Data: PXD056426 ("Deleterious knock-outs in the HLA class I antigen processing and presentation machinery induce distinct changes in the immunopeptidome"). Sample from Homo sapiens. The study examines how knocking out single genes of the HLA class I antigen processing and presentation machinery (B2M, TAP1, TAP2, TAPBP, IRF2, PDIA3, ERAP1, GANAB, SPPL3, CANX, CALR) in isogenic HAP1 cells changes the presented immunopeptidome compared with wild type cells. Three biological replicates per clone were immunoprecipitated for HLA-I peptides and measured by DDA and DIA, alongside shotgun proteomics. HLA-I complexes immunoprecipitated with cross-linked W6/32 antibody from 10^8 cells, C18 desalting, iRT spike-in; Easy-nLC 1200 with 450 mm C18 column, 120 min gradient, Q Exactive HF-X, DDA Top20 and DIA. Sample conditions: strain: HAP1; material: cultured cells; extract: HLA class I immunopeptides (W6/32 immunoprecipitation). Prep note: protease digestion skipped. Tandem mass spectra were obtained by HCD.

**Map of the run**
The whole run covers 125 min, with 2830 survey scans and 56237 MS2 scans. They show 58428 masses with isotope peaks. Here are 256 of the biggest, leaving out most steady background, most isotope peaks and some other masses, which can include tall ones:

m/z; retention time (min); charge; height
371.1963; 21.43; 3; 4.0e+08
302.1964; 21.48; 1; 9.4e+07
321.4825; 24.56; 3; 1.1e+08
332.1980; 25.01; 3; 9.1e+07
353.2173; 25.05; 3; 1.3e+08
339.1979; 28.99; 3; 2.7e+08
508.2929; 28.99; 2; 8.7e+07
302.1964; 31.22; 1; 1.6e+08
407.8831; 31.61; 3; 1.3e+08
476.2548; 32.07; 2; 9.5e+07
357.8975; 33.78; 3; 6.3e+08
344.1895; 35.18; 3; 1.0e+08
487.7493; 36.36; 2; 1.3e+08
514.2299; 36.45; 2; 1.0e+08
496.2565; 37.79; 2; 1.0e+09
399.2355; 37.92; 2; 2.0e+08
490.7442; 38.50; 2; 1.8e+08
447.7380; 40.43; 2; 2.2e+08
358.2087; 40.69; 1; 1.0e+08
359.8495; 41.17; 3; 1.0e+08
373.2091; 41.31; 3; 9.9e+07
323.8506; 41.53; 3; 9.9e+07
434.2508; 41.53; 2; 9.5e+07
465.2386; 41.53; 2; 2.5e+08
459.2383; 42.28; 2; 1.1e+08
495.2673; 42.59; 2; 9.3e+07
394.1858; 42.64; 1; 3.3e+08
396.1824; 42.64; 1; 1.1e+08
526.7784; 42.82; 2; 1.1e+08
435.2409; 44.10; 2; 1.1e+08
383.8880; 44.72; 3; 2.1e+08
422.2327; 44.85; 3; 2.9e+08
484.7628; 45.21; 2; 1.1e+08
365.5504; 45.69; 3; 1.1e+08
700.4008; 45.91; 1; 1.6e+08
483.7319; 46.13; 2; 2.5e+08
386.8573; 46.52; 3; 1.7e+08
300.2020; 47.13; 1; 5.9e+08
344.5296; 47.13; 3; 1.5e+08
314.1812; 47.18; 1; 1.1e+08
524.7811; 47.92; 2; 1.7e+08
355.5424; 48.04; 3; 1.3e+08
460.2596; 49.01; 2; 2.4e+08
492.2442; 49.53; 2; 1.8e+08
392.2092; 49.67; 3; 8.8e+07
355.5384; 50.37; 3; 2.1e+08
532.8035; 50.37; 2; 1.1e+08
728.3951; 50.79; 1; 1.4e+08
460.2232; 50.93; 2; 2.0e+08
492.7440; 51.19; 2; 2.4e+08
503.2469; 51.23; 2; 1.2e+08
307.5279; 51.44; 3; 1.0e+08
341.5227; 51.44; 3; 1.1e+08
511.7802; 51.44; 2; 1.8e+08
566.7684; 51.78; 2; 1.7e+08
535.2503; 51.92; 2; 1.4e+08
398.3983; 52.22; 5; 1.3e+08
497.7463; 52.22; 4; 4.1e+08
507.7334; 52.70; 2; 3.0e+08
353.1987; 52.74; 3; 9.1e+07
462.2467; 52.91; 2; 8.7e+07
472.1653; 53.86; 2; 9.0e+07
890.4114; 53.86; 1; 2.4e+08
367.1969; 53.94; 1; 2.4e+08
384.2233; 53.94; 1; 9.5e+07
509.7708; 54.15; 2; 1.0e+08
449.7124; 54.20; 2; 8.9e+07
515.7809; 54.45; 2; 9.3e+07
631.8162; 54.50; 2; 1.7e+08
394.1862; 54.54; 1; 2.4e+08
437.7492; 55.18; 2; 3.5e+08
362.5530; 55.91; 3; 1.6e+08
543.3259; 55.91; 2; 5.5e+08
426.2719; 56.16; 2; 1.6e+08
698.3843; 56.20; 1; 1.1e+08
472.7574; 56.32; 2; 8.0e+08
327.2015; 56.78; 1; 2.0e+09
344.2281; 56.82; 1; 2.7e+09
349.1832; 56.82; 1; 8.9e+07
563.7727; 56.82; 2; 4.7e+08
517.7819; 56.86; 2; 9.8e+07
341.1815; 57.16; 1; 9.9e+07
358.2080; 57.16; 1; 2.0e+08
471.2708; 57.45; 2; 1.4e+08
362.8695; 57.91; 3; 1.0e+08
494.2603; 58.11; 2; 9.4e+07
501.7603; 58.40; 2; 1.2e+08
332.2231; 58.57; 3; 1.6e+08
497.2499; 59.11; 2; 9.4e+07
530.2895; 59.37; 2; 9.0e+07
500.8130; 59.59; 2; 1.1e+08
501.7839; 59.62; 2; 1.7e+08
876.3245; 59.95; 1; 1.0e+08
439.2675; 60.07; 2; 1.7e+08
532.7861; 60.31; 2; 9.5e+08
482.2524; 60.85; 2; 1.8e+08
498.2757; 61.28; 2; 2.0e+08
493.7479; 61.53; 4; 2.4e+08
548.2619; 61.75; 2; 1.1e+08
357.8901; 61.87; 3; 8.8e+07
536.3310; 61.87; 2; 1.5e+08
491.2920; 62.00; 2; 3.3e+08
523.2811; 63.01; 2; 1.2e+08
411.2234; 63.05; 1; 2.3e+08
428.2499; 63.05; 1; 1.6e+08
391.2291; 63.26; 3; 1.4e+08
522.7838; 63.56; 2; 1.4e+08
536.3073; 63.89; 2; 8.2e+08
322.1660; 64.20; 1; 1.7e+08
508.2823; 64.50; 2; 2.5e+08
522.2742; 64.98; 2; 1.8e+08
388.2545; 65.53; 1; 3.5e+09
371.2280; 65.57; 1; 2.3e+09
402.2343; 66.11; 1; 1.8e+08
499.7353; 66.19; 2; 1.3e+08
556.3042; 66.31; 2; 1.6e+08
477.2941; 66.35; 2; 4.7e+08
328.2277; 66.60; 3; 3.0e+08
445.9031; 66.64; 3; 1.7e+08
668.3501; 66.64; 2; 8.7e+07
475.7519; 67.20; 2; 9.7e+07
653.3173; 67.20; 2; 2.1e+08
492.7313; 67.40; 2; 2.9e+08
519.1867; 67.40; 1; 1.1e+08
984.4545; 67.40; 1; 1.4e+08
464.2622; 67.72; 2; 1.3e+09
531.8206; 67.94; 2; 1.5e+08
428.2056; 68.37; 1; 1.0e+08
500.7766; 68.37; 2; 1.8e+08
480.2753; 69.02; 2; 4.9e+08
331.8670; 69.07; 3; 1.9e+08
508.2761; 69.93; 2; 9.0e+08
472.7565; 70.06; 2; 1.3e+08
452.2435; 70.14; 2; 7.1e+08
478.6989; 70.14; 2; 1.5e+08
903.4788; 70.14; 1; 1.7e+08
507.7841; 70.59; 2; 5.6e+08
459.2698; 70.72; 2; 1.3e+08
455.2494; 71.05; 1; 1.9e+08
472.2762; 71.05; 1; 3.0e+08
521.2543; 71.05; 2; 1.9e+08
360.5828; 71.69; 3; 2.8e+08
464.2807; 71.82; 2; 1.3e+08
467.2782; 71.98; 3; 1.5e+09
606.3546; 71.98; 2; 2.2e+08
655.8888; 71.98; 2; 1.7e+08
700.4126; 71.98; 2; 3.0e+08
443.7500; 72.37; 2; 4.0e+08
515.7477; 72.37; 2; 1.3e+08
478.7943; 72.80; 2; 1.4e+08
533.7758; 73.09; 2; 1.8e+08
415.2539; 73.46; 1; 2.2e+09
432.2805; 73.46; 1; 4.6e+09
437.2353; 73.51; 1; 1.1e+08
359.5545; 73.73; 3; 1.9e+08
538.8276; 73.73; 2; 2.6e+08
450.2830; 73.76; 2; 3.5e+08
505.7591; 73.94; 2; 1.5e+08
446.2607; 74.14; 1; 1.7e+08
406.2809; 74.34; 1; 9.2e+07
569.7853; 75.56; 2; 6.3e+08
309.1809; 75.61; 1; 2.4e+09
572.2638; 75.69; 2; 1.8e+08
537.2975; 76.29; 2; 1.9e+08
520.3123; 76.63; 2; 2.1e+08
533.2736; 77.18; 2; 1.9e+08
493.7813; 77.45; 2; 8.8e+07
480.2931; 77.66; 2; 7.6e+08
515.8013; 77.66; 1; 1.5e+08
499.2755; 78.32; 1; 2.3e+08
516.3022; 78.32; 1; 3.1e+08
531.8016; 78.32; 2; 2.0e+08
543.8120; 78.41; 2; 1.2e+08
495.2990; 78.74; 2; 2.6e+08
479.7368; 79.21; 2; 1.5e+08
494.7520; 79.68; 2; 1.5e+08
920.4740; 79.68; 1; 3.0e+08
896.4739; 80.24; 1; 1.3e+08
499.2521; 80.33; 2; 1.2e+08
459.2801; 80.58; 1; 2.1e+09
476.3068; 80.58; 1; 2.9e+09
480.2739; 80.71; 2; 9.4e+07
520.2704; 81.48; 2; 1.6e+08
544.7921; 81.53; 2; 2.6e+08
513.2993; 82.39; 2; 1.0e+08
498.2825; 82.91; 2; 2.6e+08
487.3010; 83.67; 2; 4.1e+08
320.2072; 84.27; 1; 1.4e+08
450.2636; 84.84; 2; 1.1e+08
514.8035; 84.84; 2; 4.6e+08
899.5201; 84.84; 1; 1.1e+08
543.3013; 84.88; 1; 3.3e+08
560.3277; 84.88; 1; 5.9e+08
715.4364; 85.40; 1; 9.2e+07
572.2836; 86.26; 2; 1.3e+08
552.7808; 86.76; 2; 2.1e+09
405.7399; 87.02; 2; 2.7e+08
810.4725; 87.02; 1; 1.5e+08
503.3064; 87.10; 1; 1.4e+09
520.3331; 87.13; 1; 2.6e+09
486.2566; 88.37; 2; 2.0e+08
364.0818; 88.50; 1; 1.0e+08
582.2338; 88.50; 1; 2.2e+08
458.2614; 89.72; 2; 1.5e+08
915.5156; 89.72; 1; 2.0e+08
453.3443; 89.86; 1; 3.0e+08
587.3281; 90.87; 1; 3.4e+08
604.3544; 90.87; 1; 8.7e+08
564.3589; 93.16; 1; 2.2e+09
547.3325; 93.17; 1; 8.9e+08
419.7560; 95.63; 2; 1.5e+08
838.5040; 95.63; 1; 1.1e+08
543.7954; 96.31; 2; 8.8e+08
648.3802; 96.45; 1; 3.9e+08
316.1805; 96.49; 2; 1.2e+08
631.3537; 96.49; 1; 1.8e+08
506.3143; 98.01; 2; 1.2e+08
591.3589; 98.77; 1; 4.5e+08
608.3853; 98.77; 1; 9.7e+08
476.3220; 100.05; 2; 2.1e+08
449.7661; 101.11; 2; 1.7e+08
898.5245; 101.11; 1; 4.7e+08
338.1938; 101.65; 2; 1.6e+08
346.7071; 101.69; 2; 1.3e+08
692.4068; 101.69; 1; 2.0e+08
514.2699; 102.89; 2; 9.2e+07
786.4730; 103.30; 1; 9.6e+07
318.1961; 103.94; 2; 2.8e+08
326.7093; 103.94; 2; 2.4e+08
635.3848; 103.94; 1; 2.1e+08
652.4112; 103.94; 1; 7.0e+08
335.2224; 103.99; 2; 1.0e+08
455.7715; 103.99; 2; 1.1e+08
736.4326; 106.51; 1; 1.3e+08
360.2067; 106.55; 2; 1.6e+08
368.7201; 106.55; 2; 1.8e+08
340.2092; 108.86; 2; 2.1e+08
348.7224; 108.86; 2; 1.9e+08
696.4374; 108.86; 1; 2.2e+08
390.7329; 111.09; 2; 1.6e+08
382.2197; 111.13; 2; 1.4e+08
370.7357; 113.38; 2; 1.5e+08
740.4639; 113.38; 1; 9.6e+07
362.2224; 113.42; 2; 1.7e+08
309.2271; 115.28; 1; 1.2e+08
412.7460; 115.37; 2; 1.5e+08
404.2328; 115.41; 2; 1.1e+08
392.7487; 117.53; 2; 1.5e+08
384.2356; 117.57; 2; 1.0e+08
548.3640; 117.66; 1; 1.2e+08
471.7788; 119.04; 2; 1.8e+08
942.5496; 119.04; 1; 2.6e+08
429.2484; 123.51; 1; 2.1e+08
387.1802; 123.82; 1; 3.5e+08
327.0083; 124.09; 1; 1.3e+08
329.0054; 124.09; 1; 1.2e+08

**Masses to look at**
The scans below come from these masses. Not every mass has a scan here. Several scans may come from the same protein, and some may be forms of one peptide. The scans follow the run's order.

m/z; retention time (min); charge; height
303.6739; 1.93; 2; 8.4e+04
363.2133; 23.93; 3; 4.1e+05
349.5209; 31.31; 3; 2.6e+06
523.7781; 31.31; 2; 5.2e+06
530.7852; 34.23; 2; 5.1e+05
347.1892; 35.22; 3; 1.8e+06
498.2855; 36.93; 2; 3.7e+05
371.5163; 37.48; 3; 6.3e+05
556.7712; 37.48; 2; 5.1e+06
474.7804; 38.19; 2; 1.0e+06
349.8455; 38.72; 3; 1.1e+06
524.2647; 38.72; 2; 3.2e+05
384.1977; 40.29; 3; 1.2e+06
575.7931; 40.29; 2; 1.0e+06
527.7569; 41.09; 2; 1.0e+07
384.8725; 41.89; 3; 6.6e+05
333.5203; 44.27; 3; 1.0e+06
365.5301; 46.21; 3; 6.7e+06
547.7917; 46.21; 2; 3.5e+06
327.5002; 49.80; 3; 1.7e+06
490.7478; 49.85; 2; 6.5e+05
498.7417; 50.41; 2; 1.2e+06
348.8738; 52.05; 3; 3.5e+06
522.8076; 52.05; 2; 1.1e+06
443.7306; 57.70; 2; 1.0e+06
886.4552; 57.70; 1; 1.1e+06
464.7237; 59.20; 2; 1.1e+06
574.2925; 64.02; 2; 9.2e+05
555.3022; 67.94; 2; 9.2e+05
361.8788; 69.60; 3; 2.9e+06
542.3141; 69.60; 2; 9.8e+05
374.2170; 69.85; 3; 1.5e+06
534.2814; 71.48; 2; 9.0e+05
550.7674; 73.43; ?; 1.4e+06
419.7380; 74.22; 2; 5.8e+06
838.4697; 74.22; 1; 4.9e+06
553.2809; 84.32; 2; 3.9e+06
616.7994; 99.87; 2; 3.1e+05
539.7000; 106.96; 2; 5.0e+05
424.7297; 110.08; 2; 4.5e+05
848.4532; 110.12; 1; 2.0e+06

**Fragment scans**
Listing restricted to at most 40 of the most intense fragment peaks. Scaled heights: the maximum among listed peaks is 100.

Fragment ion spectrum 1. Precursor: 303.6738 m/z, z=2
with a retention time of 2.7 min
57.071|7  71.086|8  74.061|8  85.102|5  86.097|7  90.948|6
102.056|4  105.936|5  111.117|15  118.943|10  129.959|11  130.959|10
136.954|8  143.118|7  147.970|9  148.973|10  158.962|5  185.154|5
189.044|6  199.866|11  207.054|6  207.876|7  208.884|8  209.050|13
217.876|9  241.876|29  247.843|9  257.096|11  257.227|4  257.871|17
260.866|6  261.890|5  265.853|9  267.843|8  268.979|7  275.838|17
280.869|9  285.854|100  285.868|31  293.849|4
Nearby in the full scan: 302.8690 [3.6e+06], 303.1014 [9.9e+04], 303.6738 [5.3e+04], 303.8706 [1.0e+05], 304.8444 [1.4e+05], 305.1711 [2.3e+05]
Proposed sequence: no confident match

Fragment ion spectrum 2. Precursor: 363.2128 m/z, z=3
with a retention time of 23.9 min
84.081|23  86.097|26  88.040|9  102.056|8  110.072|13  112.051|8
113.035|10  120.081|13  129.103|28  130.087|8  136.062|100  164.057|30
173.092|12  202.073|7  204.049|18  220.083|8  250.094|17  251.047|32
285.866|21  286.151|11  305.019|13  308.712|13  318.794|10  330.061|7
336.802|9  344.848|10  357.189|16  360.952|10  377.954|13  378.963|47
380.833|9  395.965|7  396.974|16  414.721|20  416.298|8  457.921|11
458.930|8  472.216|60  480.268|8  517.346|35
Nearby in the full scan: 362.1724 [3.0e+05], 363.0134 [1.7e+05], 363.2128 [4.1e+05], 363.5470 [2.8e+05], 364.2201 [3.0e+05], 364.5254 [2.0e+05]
Proposed sequence: READVTRIK (0.99)
Explained peaks: 84.08 immonium K-NH3, 86.10 immonium L/I, 88.04 immonium D, 102.06 immonium E, 129.10 y1-H2O, 130.09 y1-NH3, 286.15 b2, 308.71 y5^2, 357.19 b3, 414.72 b7^2, 416.30 y3, 472.22 b4, 517.35 y4

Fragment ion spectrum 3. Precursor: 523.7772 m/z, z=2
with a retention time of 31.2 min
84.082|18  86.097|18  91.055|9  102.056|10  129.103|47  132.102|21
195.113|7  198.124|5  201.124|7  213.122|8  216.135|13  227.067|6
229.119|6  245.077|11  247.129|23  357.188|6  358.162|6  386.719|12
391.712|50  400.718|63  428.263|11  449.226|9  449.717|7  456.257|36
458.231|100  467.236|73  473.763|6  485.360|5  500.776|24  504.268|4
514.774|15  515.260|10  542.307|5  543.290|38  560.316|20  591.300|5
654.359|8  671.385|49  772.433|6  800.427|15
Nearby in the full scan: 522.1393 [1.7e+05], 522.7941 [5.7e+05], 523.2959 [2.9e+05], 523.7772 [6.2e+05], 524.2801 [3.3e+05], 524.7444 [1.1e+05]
Proposed sequence: REAVSKEDL (0.99)
Explained peaks: 84.08 immonium K-NH3, 86.10 immonium L/I, 102.06 immonium E, 132.10 y1, 198.12 SK-H2O internal, 216.14 SK internal, 227.07 ED-H2O internal, 229.12 y2-H2O, 245.08 ED internal, 247.13 y2, 357.19 b3, 358.16 y3-H2O, 391.71 b7-H2O^2, 400.72 b7^2, 428.26 a4, 449.23 b8-H2O^2, 449.72 b8-NH3^2, 456.26 b4, 458.23 b8^2, 504.27 y4, 514.77 prec-H2O^2, 515.26 prec-NH3^2, 543.29 b5, 591.30 y5, 654.36 b6-NH3, 671.39 b6, 772.43 a7, 800.43 b7

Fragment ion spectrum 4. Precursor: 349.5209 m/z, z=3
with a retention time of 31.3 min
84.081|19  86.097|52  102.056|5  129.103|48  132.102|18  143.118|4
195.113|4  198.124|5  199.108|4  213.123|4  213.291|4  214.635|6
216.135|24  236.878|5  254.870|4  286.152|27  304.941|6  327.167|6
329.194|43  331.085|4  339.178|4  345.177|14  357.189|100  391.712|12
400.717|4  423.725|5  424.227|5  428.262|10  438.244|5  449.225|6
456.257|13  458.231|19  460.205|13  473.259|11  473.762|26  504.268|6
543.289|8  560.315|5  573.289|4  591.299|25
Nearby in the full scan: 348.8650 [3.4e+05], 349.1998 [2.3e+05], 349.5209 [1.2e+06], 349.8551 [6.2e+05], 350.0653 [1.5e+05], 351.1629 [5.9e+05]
The same neutral mass as scan 3, in a different charge state and at about the same time. The peaks in common include scan 3's b3, b4, b5, b7^2, b8^2, y1, y4 and y5.
Proposed sequence: REAVSKEDL (0.99)
Explained peaks: 84.08 immonium K-NH3, 86.10 immonium L/I, 102.06 immonium E, 132.10 y1, 198.12 SK-H2O internal, 216.14 SK internal, 286.15 b2, 327.17 SKE-H2O internal, 329.19 a3, 339.18 b3-H2O, 345.18 SKE internal, 357.19 b3, 391.71 b7-H2O^2, 400.72 b7^2, 428.26 a4, 438.24 b4-H2O, 449.23 b8-H2O^2, 456.26 b4, 458.23 b8^2, 460.21 SKED internal, 504.27 y4, 543.29 b5, 573.29 y5-H2O, 591.30 y5

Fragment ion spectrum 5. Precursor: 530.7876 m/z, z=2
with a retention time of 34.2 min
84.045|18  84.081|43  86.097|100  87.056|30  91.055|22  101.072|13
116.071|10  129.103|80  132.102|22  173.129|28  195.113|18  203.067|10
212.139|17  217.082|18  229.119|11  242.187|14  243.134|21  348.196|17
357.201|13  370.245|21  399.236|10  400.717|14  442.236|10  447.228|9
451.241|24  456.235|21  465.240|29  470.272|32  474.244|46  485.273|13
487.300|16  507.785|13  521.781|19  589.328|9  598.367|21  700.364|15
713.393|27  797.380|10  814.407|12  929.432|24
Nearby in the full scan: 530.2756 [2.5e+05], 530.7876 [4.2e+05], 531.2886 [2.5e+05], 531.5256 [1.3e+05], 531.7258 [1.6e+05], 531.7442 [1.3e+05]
Proposed sequence: RELAKDSEL (0.99)
Explained peaks: 84.05 immonium E-H2O, 84.08 immonium K-NH3, 86.10 immonium L/I, 132.10 y1, 243.13 y2-H2O, 348.20 b6-H2O^2, 357.20 b6^2, 399.24 b3, 400.72 b7^2, 456.24 b8-H2O^2, 465.24 b8^2, 470.27 b4, 521.78 prec-H2O^2, 598.37 b5, 713.39 b6
Likely interfering peptide: KLQDSQNNL, charge 2, m/z 530.28; its peaks: 242.19 b2, 370.25 b3, 485.27 b4, 700.36 b6, 814.41 b7

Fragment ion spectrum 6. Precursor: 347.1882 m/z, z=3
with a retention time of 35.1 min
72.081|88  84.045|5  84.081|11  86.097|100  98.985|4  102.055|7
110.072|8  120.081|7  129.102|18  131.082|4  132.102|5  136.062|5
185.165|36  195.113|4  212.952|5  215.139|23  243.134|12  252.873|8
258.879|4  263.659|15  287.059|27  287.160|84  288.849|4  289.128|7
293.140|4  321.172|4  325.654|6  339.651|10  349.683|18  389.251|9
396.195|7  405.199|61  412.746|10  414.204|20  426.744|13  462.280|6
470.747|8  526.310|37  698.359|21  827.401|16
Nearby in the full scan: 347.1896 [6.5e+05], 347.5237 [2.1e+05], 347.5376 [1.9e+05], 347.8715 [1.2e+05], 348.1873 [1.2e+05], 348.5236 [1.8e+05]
Proposed sequence: VIEGDHRTL (0.90)
Explained peaks: 72.08 immonium V, 84.05 immonium E-H2O, 86.10 immonium L/I, 102.06 immonium E, 110.07 immonium H, 132.10 y1, 185.17 a2, 215.14 y2-H2O, 243.13 IE internal, 263.66 y4^2, 321.17 y5^2, 349.68 y6^2, 389.25 y3, 405.20 y7-H2O^2, 414.20 y7^2, 470.75 y8^2, 526.31 y4, 698.36 y6, 827.40 y7

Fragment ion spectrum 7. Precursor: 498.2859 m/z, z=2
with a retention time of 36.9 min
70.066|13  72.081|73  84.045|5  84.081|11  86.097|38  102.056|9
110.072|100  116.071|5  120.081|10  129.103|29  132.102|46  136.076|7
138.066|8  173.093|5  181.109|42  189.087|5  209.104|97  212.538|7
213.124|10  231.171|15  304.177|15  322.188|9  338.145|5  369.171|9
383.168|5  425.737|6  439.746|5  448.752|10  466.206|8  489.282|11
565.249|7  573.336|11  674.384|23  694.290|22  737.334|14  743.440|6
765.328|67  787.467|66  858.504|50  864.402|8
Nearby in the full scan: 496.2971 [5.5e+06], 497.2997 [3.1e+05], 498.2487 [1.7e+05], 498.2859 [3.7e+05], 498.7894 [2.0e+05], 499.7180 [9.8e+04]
Proposed sequence: HAITPRTTV (0.99)
Explained peaks: 70.07 immonium P, 72.08 immonium V, 86.10 immonium L/I, 110.07 immonium H, 181.11 a2, 209.10 b2, 304.18 b3-H2O, 322.19 b3, 439.75 b8^2, 489.28 prec-H2O^2, 573.34 y5, 674.38 y6, 787.47 y7, 858.50 y8

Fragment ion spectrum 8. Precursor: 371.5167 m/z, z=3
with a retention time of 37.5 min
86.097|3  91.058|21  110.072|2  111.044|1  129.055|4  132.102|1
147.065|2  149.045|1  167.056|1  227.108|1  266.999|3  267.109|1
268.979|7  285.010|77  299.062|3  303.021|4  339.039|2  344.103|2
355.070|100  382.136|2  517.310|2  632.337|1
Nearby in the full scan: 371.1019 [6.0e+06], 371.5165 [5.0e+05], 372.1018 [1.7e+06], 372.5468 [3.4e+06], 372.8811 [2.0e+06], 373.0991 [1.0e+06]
Proposed sequence: HEDVDGRTAL (0.90)
Explained peaks: 86.10 immonium L/I, 110.07 immonium H, 132.10 y1, 267.11 b2, 382.14 b3, 517.31 y5, 632.34 y6

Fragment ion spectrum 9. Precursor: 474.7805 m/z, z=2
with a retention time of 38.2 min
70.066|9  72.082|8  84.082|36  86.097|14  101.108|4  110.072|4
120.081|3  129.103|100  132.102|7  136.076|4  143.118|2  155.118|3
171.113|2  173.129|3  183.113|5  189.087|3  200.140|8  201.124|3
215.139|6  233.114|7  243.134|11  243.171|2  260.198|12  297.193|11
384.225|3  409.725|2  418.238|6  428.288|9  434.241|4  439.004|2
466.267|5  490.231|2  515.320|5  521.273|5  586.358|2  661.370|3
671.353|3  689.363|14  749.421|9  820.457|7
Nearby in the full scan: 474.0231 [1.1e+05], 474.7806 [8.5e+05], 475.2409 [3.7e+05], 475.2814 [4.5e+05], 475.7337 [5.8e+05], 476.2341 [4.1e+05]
Proposed sequence: KAYASPAKL (0.99)
Explained peaks: 70.07 immonium P, 84.08 immonium K-NH3, 86.10 immonium L/I, 101.11 a1, 132.10 y1, 136.08 immonium Y, 183.11 b2-NH3, 200.14 b2, 243.17 y2-NH3, 260.20 y2, 297.19 PAK internal, 384.23 SPAK internal, 428.29 y4, 434.24 b4, 466.27 prec-NH3^2, 515.32 y5, 521.27 b5, 586.36 y6, 661.37 a7, 671.35 b7-H2O, 689.36 b7, 749.42 y7, 820.46 y8

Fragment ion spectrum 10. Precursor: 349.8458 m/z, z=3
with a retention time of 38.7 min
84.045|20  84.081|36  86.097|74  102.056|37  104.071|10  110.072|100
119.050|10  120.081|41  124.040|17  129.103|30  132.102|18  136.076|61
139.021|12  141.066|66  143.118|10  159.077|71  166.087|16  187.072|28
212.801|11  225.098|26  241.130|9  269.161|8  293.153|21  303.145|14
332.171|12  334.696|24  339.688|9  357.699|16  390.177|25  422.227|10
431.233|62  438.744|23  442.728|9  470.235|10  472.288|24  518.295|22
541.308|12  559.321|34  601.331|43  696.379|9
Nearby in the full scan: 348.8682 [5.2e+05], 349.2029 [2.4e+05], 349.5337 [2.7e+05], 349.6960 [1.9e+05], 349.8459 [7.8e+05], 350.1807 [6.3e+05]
Proposed sequence: GETRTISHF (0.99)
Explained peaks: 84.05 immonium E-H2O, 86.10 immonium L/I, 102.06 immonium E, 110.07 immonium H, 120.08 immonium F, 159.08 a2, 166.09 y1, 187.07 b2, 225.10 SH internal, 303.15 y2, 390.18 y3, 422.23 y7-H2O^2, 431.23 y7^2, 472.29 TRTI internal

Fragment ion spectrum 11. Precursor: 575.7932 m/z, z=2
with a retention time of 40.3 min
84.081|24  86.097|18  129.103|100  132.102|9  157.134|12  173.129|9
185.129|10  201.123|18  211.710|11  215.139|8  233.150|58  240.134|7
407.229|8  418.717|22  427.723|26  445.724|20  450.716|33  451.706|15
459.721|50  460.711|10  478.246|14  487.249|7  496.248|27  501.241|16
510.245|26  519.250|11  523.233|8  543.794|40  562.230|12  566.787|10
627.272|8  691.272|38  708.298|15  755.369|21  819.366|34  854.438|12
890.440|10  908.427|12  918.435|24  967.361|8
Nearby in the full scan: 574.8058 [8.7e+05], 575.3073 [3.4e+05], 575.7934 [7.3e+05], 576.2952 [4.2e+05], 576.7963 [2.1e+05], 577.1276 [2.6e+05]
Proposed sequence: REM[+15.9949]EEKVTL (0.99)
Explained peaks: 84.08 immonium K-NH3, 86.10 immonium L/I, 132.10 y1, 173.13 VT-CO internal, 201.12 VT internal, 215.14 y2-H2O, 233.15 y2, 450.72 b7-H2O^2, 459.72 b7^2, 501.24 b8-H2O^2, 510.25 b8^2, 543.79 prec-CH4SO^2, 562.23 b4, 566.79 prec-H2O^2, 627.27 b5-CH4SO, 691.27 b5, 755.37 b6-CH4SO, 819.37 b6, 854.44 b7-CH4SO, 890.44 a7, 918.44 b7

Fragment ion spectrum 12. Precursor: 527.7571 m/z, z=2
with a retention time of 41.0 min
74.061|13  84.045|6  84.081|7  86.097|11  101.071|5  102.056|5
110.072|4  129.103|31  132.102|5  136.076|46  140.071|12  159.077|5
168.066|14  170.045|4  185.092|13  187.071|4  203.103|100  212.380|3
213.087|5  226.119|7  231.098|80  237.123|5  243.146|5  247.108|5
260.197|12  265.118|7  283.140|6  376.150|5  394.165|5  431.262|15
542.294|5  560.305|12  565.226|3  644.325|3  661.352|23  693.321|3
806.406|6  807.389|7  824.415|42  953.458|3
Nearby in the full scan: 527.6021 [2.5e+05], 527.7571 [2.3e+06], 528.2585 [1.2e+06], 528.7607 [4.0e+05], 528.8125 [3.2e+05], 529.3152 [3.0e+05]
Proposed sequence: TEYTEGNKL (0.99)
Explained peaks: 74.06 a1, 84.05 immonium E-H2O, 84.08 immonium K-NH3, 86.10 immonium L/I, 102.06 immonium E, 132.10 y1, 136.08 immonium Y, 159.08 EG-CO internal, 187.07 EG internal, 203.10 a2, 213.09 b2-H2O, 231.10 b2, 237.12 YT-CO internal, 243.15 NK internal, 247.11 YT-H2O internal, 260.20 y2, 265.12 YT internal, 376.15 b3-H2O, 394.17 b3, 431.26 y4, 542.29 y5-H2O, 560.31 y5, 644.33 y6-NH3, 661.35 y6, 806.41 y7-H2O, 807.39 y7-NH3, 824.42 y7, 953.46 y8

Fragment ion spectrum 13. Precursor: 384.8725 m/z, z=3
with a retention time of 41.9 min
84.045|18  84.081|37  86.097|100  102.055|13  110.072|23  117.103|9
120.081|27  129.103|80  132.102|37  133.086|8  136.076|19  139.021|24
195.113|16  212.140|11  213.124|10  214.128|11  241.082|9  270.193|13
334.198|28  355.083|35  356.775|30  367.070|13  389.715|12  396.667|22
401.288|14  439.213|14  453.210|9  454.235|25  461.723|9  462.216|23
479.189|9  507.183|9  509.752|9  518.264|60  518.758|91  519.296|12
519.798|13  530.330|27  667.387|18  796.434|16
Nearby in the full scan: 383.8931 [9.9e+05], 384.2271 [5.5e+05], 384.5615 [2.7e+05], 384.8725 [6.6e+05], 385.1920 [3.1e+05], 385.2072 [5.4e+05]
Proposed sequence: VQEEHERIL (0.99)
Explained peaks: 84.05 immonium E-H2O, 86.10 immonium L/I, 102.06 immonium E, 110.07 immonium H, 132.10 y1, 270.19 RI internal, 334.20 y5^2, 389.72 y6-H2O^2, 401.29 y3, 454.24 y7-H2O^2, 518.26 y8-H2O^2, 518.76 y8-NH3^2, 530.33 y4, 667.39 y5, 796.43 y6

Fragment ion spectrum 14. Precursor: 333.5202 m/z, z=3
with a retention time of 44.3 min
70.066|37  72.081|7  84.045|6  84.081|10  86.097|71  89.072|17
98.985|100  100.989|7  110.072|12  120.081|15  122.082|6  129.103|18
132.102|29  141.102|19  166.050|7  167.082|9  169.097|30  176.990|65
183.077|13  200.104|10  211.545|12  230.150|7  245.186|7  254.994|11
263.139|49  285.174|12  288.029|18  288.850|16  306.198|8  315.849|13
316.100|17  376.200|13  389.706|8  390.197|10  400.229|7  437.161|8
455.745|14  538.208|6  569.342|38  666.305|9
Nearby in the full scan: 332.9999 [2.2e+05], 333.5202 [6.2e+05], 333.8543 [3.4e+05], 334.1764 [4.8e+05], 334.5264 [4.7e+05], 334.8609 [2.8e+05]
Proposed sequence: AQMGHTKIL (0.98)
Explained peaks: 84.05 immonium Q-NH3, 84.08 immonium K-NH3, 86.10 immonium L/I, 110.07 immonium H, 132.10 y1, 183.08 b2-NH3, 200.10 b2, 245.19 y2, 306.20 y5^2, 400.23 y7^2, 455.75 y8-NH3^2

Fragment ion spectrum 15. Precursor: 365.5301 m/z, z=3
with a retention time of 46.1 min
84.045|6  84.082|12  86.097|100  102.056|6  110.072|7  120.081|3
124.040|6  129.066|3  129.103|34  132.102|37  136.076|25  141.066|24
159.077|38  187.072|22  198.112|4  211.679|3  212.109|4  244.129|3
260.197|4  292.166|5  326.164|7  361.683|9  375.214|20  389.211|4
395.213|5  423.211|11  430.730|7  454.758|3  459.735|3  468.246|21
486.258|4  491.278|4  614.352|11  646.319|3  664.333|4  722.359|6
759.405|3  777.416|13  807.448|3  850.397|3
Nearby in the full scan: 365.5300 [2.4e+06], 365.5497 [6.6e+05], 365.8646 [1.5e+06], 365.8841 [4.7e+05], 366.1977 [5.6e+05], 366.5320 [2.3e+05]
Proposed sequence: GEYKKDELL (0.90)
Explained peaks: 84.05 immonium E-H2O, 84.08 immonium K-NH3, 86.10 immonium L/I, 102.06 immonium E, 132.10 y1, 136.08 immonium Y, 159.08 a2, 187.07 b2, 244.13 KD internal, 292.17 YK internal, 454.76 y7^2, 486.26 KDEL internal, 850.40 b7

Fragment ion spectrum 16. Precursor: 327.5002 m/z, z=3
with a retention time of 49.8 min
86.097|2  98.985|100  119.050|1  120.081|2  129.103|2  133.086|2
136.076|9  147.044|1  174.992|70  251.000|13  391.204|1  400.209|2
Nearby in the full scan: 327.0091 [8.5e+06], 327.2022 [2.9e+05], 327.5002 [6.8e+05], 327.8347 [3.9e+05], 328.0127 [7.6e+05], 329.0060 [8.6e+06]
Proposed sequence: YEFKGHSL (0.60); else anything else (0.40)
Explained peaks: 86.10 immonium L/I, 120.08 immonium F, 136.08 immonium Y, 400.21 y7-H2O^2

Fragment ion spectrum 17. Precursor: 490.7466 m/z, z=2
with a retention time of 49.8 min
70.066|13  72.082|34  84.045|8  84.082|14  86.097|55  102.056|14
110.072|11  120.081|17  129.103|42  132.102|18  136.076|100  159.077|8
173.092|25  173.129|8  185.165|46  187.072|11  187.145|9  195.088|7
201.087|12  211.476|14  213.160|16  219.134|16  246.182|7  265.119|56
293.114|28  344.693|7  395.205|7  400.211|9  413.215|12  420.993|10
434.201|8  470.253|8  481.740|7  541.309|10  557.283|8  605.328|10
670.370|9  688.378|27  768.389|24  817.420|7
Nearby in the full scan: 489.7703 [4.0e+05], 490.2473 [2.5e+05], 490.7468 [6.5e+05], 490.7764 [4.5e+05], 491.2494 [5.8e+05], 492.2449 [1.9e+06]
Proposed sequence: YEFKGHSL (0.99)
Explained peaks: 84.05 immonium E-H2O, 84.08 immonium K-NH3, 86.10 immonium L/I, 102.06 immonium E, 110.07 immonium H, 120.08 immonium F, 132.10 y1, 136.08 immonium Y, 195.09 GH internal, 219.13 y2, 265.12 a2, 293.11 b2, 344.69 y6^2, 395.21 y4-H2O, 400.21 y7-H2O^2, 413.22 y4, 470.25 FKGH internal, 481.74 prec-H2O^2, 541.31 y5, 670.37 y6-H2O, 688.38 y6, 817.42 y7

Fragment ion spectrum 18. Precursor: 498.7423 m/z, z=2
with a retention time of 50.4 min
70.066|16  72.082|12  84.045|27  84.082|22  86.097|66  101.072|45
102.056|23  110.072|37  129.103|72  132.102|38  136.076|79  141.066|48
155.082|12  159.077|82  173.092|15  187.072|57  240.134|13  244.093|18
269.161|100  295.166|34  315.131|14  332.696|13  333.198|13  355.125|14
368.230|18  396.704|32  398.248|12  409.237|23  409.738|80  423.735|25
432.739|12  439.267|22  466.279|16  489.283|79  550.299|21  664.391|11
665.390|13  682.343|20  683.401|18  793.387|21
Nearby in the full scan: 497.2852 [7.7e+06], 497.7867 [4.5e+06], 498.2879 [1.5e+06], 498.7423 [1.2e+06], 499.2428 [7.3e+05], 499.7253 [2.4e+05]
Proposed sequence: GEQDQAVHL (0.99)
Explained peaks: 72.08 immonium V, 84.05 immonium E-H2O, 86.10 immonium L/I, 101.07 immonium Q, 102.06 immonium E, 110.07 immonium H, 132.10 y1, 159.08 a2, 187.07 b2, 244.09 QD internal, 269.16 y2, 315.13 b3, 368.23 y3, 396.70 y7-H2O^2, 439.27 y4, 550.30 y5-NH3, 793.39 y7-NH3

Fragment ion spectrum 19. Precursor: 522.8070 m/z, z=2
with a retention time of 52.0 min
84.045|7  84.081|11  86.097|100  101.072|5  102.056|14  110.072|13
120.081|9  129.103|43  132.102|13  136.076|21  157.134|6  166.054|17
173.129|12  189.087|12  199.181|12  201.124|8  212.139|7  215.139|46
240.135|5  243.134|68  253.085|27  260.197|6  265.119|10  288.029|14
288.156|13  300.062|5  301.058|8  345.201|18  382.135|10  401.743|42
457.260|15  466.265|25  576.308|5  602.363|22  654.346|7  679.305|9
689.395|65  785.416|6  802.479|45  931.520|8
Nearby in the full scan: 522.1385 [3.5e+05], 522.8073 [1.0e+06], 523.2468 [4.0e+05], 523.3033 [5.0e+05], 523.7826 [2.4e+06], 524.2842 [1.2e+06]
Proposed sequence: LEISGKERL (0.99)
Explained peaks: 84.05 immonium E-H2O, 84.08 immonium K-NH3, 86.10 immonium L/I, 102.06 immonium E, 132.10 y1, 173.13 IS-CO internal, 201.12 IS internal, 215.14 a2, 243.13 b2, 345.20 y6^2, 401.74 y7^2, 457.26 b8^2, 466.27 y8^2, 602.36 y5, 689.40 y6, 802.48 y7, 931.52 y8

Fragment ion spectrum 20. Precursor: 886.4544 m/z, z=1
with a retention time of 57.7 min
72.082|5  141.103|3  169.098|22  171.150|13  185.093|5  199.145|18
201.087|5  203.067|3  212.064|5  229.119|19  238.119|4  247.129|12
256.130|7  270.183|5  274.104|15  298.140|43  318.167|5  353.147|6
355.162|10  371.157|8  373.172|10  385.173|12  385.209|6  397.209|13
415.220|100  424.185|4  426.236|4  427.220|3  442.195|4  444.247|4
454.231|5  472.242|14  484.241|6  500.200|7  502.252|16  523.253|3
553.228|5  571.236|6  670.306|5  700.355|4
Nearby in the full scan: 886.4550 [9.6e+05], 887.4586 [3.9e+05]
Proposed sequence: VVADSPAEV (0.99)
Explained peaks: 72.08 immonium V, 141.10 PA-CO internal, 169.10 PA internal, 171.15 a2, 185.09 SP internal, 199.15 b2, 201.09 AE internal, 203.07 DS internal, 229.12 y2-H2O, 238.12 SPA-H2O internal, 247.13 y2, 256.13 SPA internal, 270.18 b3, 274.10 ADS internal, 298.14 PAE internal, 318.17 y3, 371.16 ADSP internal, 373.17 VADS internal, 385.17 SPAE internal, 385.21 b4, 397.21 y4-H2O, 415.22 y4, 444.25 a5, 454.23 b5-H2O, 472.24 b5, 484.24 y5-H2O, 502.25 y5, 670.31 y7-H2O

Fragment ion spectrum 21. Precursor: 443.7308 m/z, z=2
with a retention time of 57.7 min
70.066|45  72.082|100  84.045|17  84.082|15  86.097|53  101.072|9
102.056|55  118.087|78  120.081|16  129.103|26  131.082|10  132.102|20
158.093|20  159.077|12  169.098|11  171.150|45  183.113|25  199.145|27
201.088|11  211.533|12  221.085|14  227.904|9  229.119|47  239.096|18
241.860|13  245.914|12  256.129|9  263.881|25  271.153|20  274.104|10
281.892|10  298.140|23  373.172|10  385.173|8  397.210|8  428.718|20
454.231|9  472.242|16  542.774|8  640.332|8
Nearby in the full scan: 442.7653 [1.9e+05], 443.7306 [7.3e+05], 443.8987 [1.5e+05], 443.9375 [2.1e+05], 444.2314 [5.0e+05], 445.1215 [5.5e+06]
Proposed sequence: VVADSPAEV (0.98)
Explained peaks: 70.07 immonium P, 72.08 immonium V, 84.05 immonium E-H2O, 102.06 immonium E, 118.09 y1, 169.10 PA internal, 171.15 a2, 199.15 b2, 201.09 AE internal, 229.12 y2-H2O, 256.13 SPA internal, 274.10 ADS internal, 298.14 PAE internal, 373.17 VADS internal, 385.17 SPAE internal, 397.21 y4-H2O, 454.23 b5-H2O, 472.24 b5, 640.33 b7

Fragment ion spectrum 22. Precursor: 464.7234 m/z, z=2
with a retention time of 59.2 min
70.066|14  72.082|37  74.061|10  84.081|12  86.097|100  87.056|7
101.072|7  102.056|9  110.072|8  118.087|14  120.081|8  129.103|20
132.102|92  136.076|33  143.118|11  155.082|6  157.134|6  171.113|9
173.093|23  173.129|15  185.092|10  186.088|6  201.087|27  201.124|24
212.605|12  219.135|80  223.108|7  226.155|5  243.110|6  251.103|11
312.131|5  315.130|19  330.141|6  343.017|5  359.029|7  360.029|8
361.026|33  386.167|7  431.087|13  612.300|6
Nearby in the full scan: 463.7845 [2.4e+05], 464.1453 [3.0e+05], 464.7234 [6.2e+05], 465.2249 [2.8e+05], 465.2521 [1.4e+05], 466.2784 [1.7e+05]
Proposed sequence: none found

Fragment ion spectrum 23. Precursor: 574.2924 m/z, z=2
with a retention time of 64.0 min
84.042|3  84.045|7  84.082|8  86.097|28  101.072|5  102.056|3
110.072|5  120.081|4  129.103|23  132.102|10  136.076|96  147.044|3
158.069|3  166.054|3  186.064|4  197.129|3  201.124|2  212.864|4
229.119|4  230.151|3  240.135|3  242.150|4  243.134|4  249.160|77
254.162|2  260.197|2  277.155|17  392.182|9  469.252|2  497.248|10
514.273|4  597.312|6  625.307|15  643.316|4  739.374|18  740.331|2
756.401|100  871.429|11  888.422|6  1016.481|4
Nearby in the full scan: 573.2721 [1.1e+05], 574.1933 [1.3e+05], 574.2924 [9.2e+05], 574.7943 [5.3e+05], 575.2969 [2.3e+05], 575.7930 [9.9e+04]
Proposed sequence: YLDPRNEQI (0.98)
Explained peaks: 84.05 immonium E-H2O, 86.10 immonium L/I, 101.07 immonium Q, 102.06 immonium E, 132.10 y1, 136.08 immonium Y, 201.12 LD-CO internal, 229.12 LD internal, 242.15 y2-H2O, 243.13 y2-NH3, 249.16 a2, 254.16 PR internal, 277.16 b2, 392.18 b3, 497.25 PRNE internal, 625.31 PRNEQ internal, 739.37 y6-NH3, 756.40 y6, 871.43 y7, 888.42 b7, 1016.48 b8

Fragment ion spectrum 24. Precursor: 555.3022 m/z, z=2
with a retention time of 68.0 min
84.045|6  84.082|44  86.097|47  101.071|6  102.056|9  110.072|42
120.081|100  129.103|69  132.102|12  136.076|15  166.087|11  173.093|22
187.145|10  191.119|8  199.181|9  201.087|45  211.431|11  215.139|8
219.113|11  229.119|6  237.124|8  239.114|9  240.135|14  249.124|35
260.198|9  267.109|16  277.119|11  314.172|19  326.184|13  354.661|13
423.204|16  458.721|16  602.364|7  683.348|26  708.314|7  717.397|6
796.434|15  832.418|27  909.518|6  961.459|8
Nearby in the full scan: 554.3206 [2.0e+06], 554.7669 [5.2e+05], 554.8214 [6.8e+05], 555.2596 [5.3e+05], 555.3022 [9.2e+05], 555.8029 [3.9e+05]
Proposed sequence: AELLTQQHGL (0.99)
Explained peaks: 84.05 immonium E-H2O, 86.10 immonium L/I, 101.07 immonium Q, 102.06 immonium E, 110.07 immonium H, 132.10 y1, 173.09 a2, 201.09 b2, 314.17 b3, 326.18 y3, 683.35 y6, 796.43 y7, 909.52 y8

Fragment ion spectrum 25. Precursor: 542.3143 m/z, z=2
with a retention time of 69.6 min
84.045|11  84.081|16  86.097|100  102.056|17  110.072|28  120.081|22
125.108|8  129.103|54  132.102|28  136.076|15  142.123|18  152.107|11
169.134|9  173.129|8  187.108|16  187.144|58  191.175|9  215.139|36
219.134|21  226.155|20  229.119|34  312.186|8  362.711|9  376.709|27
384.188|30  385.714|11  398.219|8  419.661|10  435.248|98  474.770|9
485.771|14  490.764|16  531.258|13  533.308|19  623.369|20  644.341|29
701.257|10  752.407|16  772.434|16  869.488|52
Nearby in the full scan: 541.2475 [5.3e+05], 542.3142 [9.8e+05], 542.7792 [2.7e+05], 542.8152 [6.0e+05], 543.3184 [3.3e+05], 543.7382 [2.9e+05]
Proposed sequence: LTPKLFHEV (0.99)
Explained peaks: 84.05 immonium E-H2O, 84.08 immonium K-NH3, 86.10 immonium L/I, 102.06 immonium E, 110.07 immonium H, 120.08 immonium F, 187.14 a2, 215.14 b2, 226.16 PK internal, 229.12 y2-H2O, 384.19 y3, 398.22 LFH internal, 435.25 y7^2, 474.77 b8-H2O^2, 485.77 y8^2, 531.26 y4, 533.31 prec-H2O^2, 623.37 PKLFH internal, 644.34 y5, 752.41 PKLFHE internal, 772.43 y6, 869.49 y7

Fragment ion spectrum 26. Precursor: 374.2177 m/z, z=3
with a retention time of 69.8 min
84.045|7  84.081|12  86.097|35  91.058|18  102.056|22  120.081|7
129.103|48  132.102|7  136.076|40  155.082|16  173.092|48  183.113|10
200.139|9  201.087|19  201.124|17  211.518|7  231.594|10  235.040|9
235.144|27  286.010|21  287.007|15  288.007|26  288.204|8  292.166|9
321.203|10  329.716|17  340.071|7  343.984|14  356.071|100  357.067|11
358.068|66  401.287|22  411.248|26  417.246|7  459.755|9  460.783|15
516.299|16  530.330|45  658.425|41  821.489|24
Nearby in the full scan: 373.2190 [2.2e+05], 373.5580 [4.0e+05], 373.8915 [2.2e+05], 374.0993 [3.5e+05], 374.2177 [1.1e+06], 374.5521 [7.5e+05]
Proposed sequence: AEVYKELRL (0.99)
Explained peaks: 84.05 immonium E-H2O, 84.08 immonium K-NH3, 86.10 immonium L/I, 102.06 immonium E, 132.10 y1, 136.08 immonium Y, 173.09 a2, 201.09 b2, 288.20 y2, 292.17 YK internal, 321.20 y5-NH3^2, 329.72 y5^2, 401.29 y3, 411.25 y6^2, 460.78 y7^2, 516.30 y8-H2O^2, 530.33 y4, 658.43 y5, 821.49 y6

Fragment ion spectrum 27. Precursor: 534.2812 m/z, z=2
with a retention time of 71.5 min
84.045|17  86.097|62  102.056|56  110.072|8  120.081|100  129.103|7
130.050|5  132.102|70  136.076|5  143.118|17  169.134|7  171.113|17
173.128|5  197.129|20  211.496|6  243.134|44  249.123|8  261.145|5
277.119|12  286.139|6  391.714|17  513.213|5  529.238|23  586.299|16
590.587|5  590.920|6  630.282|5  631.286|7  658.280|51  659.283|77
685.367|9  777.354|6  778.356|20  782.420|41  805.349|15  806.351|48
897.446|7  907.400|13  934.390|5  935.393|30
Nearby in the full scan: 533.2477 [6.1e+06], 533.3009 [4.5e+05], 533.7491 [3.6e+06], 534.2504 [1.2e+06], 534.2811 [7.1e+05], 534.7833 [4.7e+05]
Proposed sequence: VADPVYRTF (0.99)
Explained peaks: 120.08 immonium F, 136.08 immonium Y, 143.12 a2, 171.11 b2, 249.12 y2-H2O, 286.14 b3, 391.71 y6^2, 586.30 y4, 685.37 y5, 782.42 y6, 897.45 y7
Likely interfering peptide: REAGDEFEL, charge 2, m/z 533.25; its peaks: 132.10 y1, 261.15 y2, 529.24 b5, 658.28 b6, 805.35 b7, 934.39 b8

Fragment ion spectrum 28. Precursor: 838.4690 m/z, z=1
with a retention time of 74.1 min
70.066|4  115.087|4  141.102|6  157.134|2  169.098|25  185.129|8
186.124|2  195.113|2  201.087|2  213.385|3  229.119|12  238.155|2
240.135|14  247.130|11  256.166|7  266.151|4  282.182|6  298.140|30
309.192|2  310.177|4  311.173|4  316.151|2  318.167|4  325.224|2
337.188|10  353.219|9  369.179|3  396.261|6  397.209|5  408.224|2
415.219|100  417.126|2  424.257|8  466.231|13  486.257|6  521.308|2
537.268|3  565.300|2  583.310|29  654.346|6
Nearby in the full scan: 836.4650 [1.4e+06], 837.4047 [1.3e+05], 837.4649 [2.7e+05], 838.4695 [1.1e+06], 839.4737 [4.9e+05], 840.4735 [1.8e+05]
Proposed sequence: ALAPAPAEV (0.99)
Explained peaks: 70.07 immonium P, 141.10 AP-CO internal, 157.13 a2, 169.10 AP internal, 185.13 b2, 201.09 AE internal, 229.12 y2-H2O, 240.14 APA internal, 247.13 y2, 256.17 b3, 266.15 PAP internal, 282.18 LAP internal, 298.14 PAE internal, 318.17 y3, 325.22 a4, 337.19 APAP internal, 353.22 b4, 369.18 APAE internal, 396.26 a5, 397.21 y4-H2O, 415.22 y4, 424.26 b5, 466.23 PAPAE internal, 486.26 y5, 521.31 b6, 565.30 y6-H2O, 583.31 y6, 654.35 y7

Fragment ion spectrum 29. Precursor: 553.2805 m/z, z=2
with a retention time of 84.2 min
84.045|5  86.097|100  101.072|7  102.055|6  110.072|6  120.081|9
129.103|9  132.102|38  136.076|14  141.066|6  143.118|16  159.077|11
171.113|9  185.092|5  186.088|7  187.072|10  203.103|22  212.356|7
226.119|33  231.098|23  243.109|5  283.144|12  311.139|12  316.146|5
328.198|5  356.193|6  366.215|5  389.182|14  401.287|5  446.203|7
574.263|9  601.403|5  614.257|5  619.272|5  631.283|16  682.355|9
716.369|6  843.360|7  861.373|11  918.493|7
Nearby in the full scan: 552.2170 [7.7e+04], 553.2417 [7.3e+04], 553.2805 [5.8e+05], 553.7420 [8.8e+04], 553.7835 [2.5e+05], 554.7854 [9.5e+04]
Proposed sequence: TEPQYGQGIL (0.90)
Explained peaks: 84.05 immonium E-H2O, 86.10 immonium L/I, 101.07 immonium Q, 102.06 immonium E, 132.10 y1, 136.08 immonium Y, 143.12 GI-CO internal, 171.11 GI internal, 186.09 GQ internal, 203.10 a2, 226.12 PQ internal, 231.10 b2, 243.11 GQG internal, 356.19 GQGI internal, 389.18 PQY internal, 446.20 PQYG internal, 574.26 PQYGQ internal, 619.27 b5, 631.28 PQYGQG internal, 843.36 b8-H2O, 861.37 b8

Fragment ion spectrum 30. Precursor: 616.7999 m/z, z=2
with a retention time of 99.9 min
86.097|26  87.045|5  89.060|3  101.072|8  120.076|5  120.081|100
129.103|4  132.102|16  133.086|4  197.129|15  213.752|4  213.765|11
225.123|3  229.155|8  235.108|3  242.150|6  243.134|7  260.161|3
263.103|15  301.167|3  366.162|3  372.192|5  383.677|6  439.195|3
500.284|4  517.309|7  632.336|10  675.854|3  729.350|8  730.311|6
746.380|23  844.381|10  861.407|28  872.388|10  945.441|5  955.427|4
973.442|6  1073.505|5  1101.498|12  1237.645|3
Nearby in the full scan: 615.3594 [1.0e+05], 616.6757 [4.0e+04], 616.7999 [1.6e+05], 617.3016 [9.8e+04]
Proposed sequence: [-17.0265]-QLFDNDRTQL (0.99)
Explained peaks: 86.10 immonium L/I, 101.07 immonium Q, 120.08 immonium F, 132.10 y1, 197.13 a2, 225.12 b2, 235.11 FD-CO internal, 242.15 y2-H2O, 243.13 y2-NH3, 260.16 y2, 263.10 FD internal, 372.19 b3, 500.28 y4-NH3, 517.31 y4, 632.34 y5, 729.35 y6-NH3, 746.38 y6, 844.38 y7-NH3, 861.41 y7, 872.39 b7, 945.44 a8, 955.43 b8-H2O, 973.44 b8, 1073.51 a9, 1101.50 b9

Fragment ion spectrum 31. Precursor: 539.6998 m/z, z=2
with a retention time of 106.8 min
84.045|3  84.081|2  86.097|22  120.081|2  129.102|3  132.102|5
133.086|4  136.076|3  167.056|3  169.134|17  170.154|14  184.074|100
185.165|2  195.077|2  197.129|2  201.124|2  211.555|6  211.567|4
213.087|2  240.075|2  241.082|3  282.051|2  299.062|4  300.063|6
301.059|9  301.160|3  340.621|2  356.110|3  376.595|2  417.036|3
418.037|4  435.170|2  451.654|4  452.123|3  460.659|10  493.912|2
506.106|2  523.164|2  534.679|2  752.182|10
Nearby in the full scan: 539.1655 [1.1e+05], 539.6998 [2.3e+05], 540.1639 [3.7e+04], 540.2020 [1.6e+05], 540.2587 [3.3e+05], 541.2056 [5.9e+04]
Proposed sequence: no confident match

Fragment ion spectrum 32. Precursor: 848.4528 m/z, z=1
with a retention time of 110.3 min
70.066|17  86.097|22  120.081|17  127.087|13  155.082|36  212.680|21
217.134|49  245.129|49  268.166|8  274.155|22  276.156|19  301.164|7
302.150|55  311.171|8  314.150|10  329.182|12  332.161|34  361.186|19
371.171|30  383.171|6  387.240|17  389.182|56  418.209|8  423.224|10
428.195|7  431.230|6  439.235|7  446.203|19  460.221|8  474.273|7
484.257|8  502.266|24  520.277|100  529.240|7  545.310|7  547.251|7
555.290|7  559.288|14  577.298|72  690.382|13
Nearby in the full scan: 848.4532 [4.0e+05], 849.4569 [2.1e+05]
Proposed sequence: SAIGPFSGL (0.99)
Explained peaks: 70.07 immonium P, 86.10 immonium L/I, 120.08 immonium F, 268.17 IGP internal, 276.16 y3, 302.15 GPF internal, 311.17 b4-H2O, 314.15 PFS-H2O internal, 329.18 b4, 332.16 PFS internal, 389.18 GPFS internal, 423.22 y4, 502.27 y5-H2O, 520.28 y5, 555.29 b6-H2O, 559.29 y6-H2O, 577.30 y6, 690.38 y7

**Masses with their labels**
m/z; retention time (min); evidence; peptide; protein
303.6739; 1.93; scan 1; unknown; -
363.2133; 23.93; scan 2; READVTRIK; TNKS2
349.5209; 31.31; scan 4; REAVSKEDL; PANK2
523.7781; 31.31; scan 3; REAVSKEDL; PANK2
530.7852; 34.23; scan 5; RELAKDSEL; KRR1
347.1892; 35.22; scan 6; VIEGDHRTL; FASN
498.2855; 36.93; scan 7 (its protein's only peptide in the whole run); HAITPRTTV; SLC24A1 (rests on one peptide)
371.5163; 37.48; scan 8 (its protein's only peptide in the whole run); HEDVDGRTAL; ANKRD50 (rests on one peptide)
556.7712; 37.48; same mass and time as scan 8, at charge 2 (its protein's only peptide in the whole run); HEDVDGRTAL; ANKRD50 (rests on one peptide)
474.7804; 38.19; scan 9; KAYASPAKL; GATD1
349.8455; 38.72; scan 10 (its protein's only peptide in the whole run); GETRTISHF; PTPN2 (rests on one peptide)
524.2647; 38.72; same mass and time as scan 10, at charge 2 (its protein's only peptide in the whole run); GETRTISHF; PTPN2 (rests on one peptide)
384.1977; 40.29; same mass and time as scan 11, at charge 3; REM[+15.9949]EEKVTL; NEK9
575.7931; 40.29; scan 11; REM[+15.9949]EEKVTL; NEK9
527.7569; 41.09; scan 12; TEYTEGNKL; RLIM
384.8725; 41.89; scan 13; VQEEHERIL; IQGAP1
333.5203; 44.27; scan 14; AQMGHTKIL; ASB3
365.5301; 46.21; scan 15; GEYKKDELL; TNKS2 (or a close relative)
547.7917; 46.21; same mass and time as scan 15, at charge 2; GEYKKDELL; TNKS2 (or a close relative)
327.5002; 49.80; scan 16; YEFKGHSL (uncertain); TNKS2 (or a close relative), if the peptide is right
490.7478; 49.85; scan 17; YEFKGHSL; TNKS2 (or a close relative)
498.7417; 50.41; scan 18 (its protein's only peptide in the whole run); GEQDQAVHL; NIPSNAP1 (or a close relative) (rests on one peptide)
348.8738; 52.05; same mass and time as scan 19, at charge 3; LEISGKERL; NOC2L
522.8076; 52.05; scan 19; LEISGKERL; NOC2L
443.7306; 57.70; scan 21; VVADSPAEV; CNOT3
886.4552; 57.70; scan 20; VVADSPAEV; CNOT3
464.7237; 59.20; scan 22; unknown; -
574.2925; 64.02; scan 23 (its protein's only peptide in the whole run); YLDPRNEQI; LATS2 (rests on one peptide)
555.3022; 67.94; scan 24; AELLTQQHGL; NOL6
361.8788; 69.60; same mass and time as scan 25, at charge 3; LTPKLFHEV; NOC2L
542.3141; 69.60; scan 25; LTPKLFHEV; NOC2L
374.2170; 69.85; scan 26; AEVYKELRL; FASN
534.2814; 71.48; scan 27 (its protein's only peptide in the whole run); VADPVYRTF; KDM4C (rests on one peptide)
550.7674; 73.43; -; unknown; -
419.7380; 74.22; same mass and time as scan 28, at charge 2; ALAPAPAEV; NISCH
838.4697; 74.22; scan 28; ALAPAPAEV; NISCH
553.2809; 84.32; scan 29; TEPQYGQGIL; FASN
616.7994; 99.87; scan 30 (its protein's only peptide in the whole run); [-17.0265]-QLFDNDRTQL; NUTF2 (rests on one peptide)
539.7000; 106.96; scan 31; unknown; -
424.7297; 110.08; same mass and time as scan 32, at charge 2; SAIGPFSGL; KRR1
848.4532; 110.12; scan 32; SAIGPFSGL; KRR1

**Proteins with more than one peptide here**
- Scans 2, 15 and 17: 3 peptides of Poly [ADP-ribose] polymerase tankyrase-2 (TNKS2, Q9H2K2). These scans cover residues 174-182, 328-335 and 340-348 of its 1166 residues. 2 of the peptides could also come from a close relative. Scan 16 may belong here too.
- Scans 5 and 32: 2 peptides of KRR1 small subunit processome component homolog (KRR1, Q13601). These scans cover residues 191-199 and 226-234 of its 381 residues.
- Scans 6, 26 and 29: 3 peptides of Fatty acid synthase (FASN, P49327). These scans cover residues 988-996, 1363-1372 and 2476-2484 of its 2511 residues.
- Scans 19 and 25: 2 peptides of Nucleolar complex protein 2 homolog (NOC2L, Q9Y3T9). These scans cover residues 165-173 and 632-640 of its 749 residues.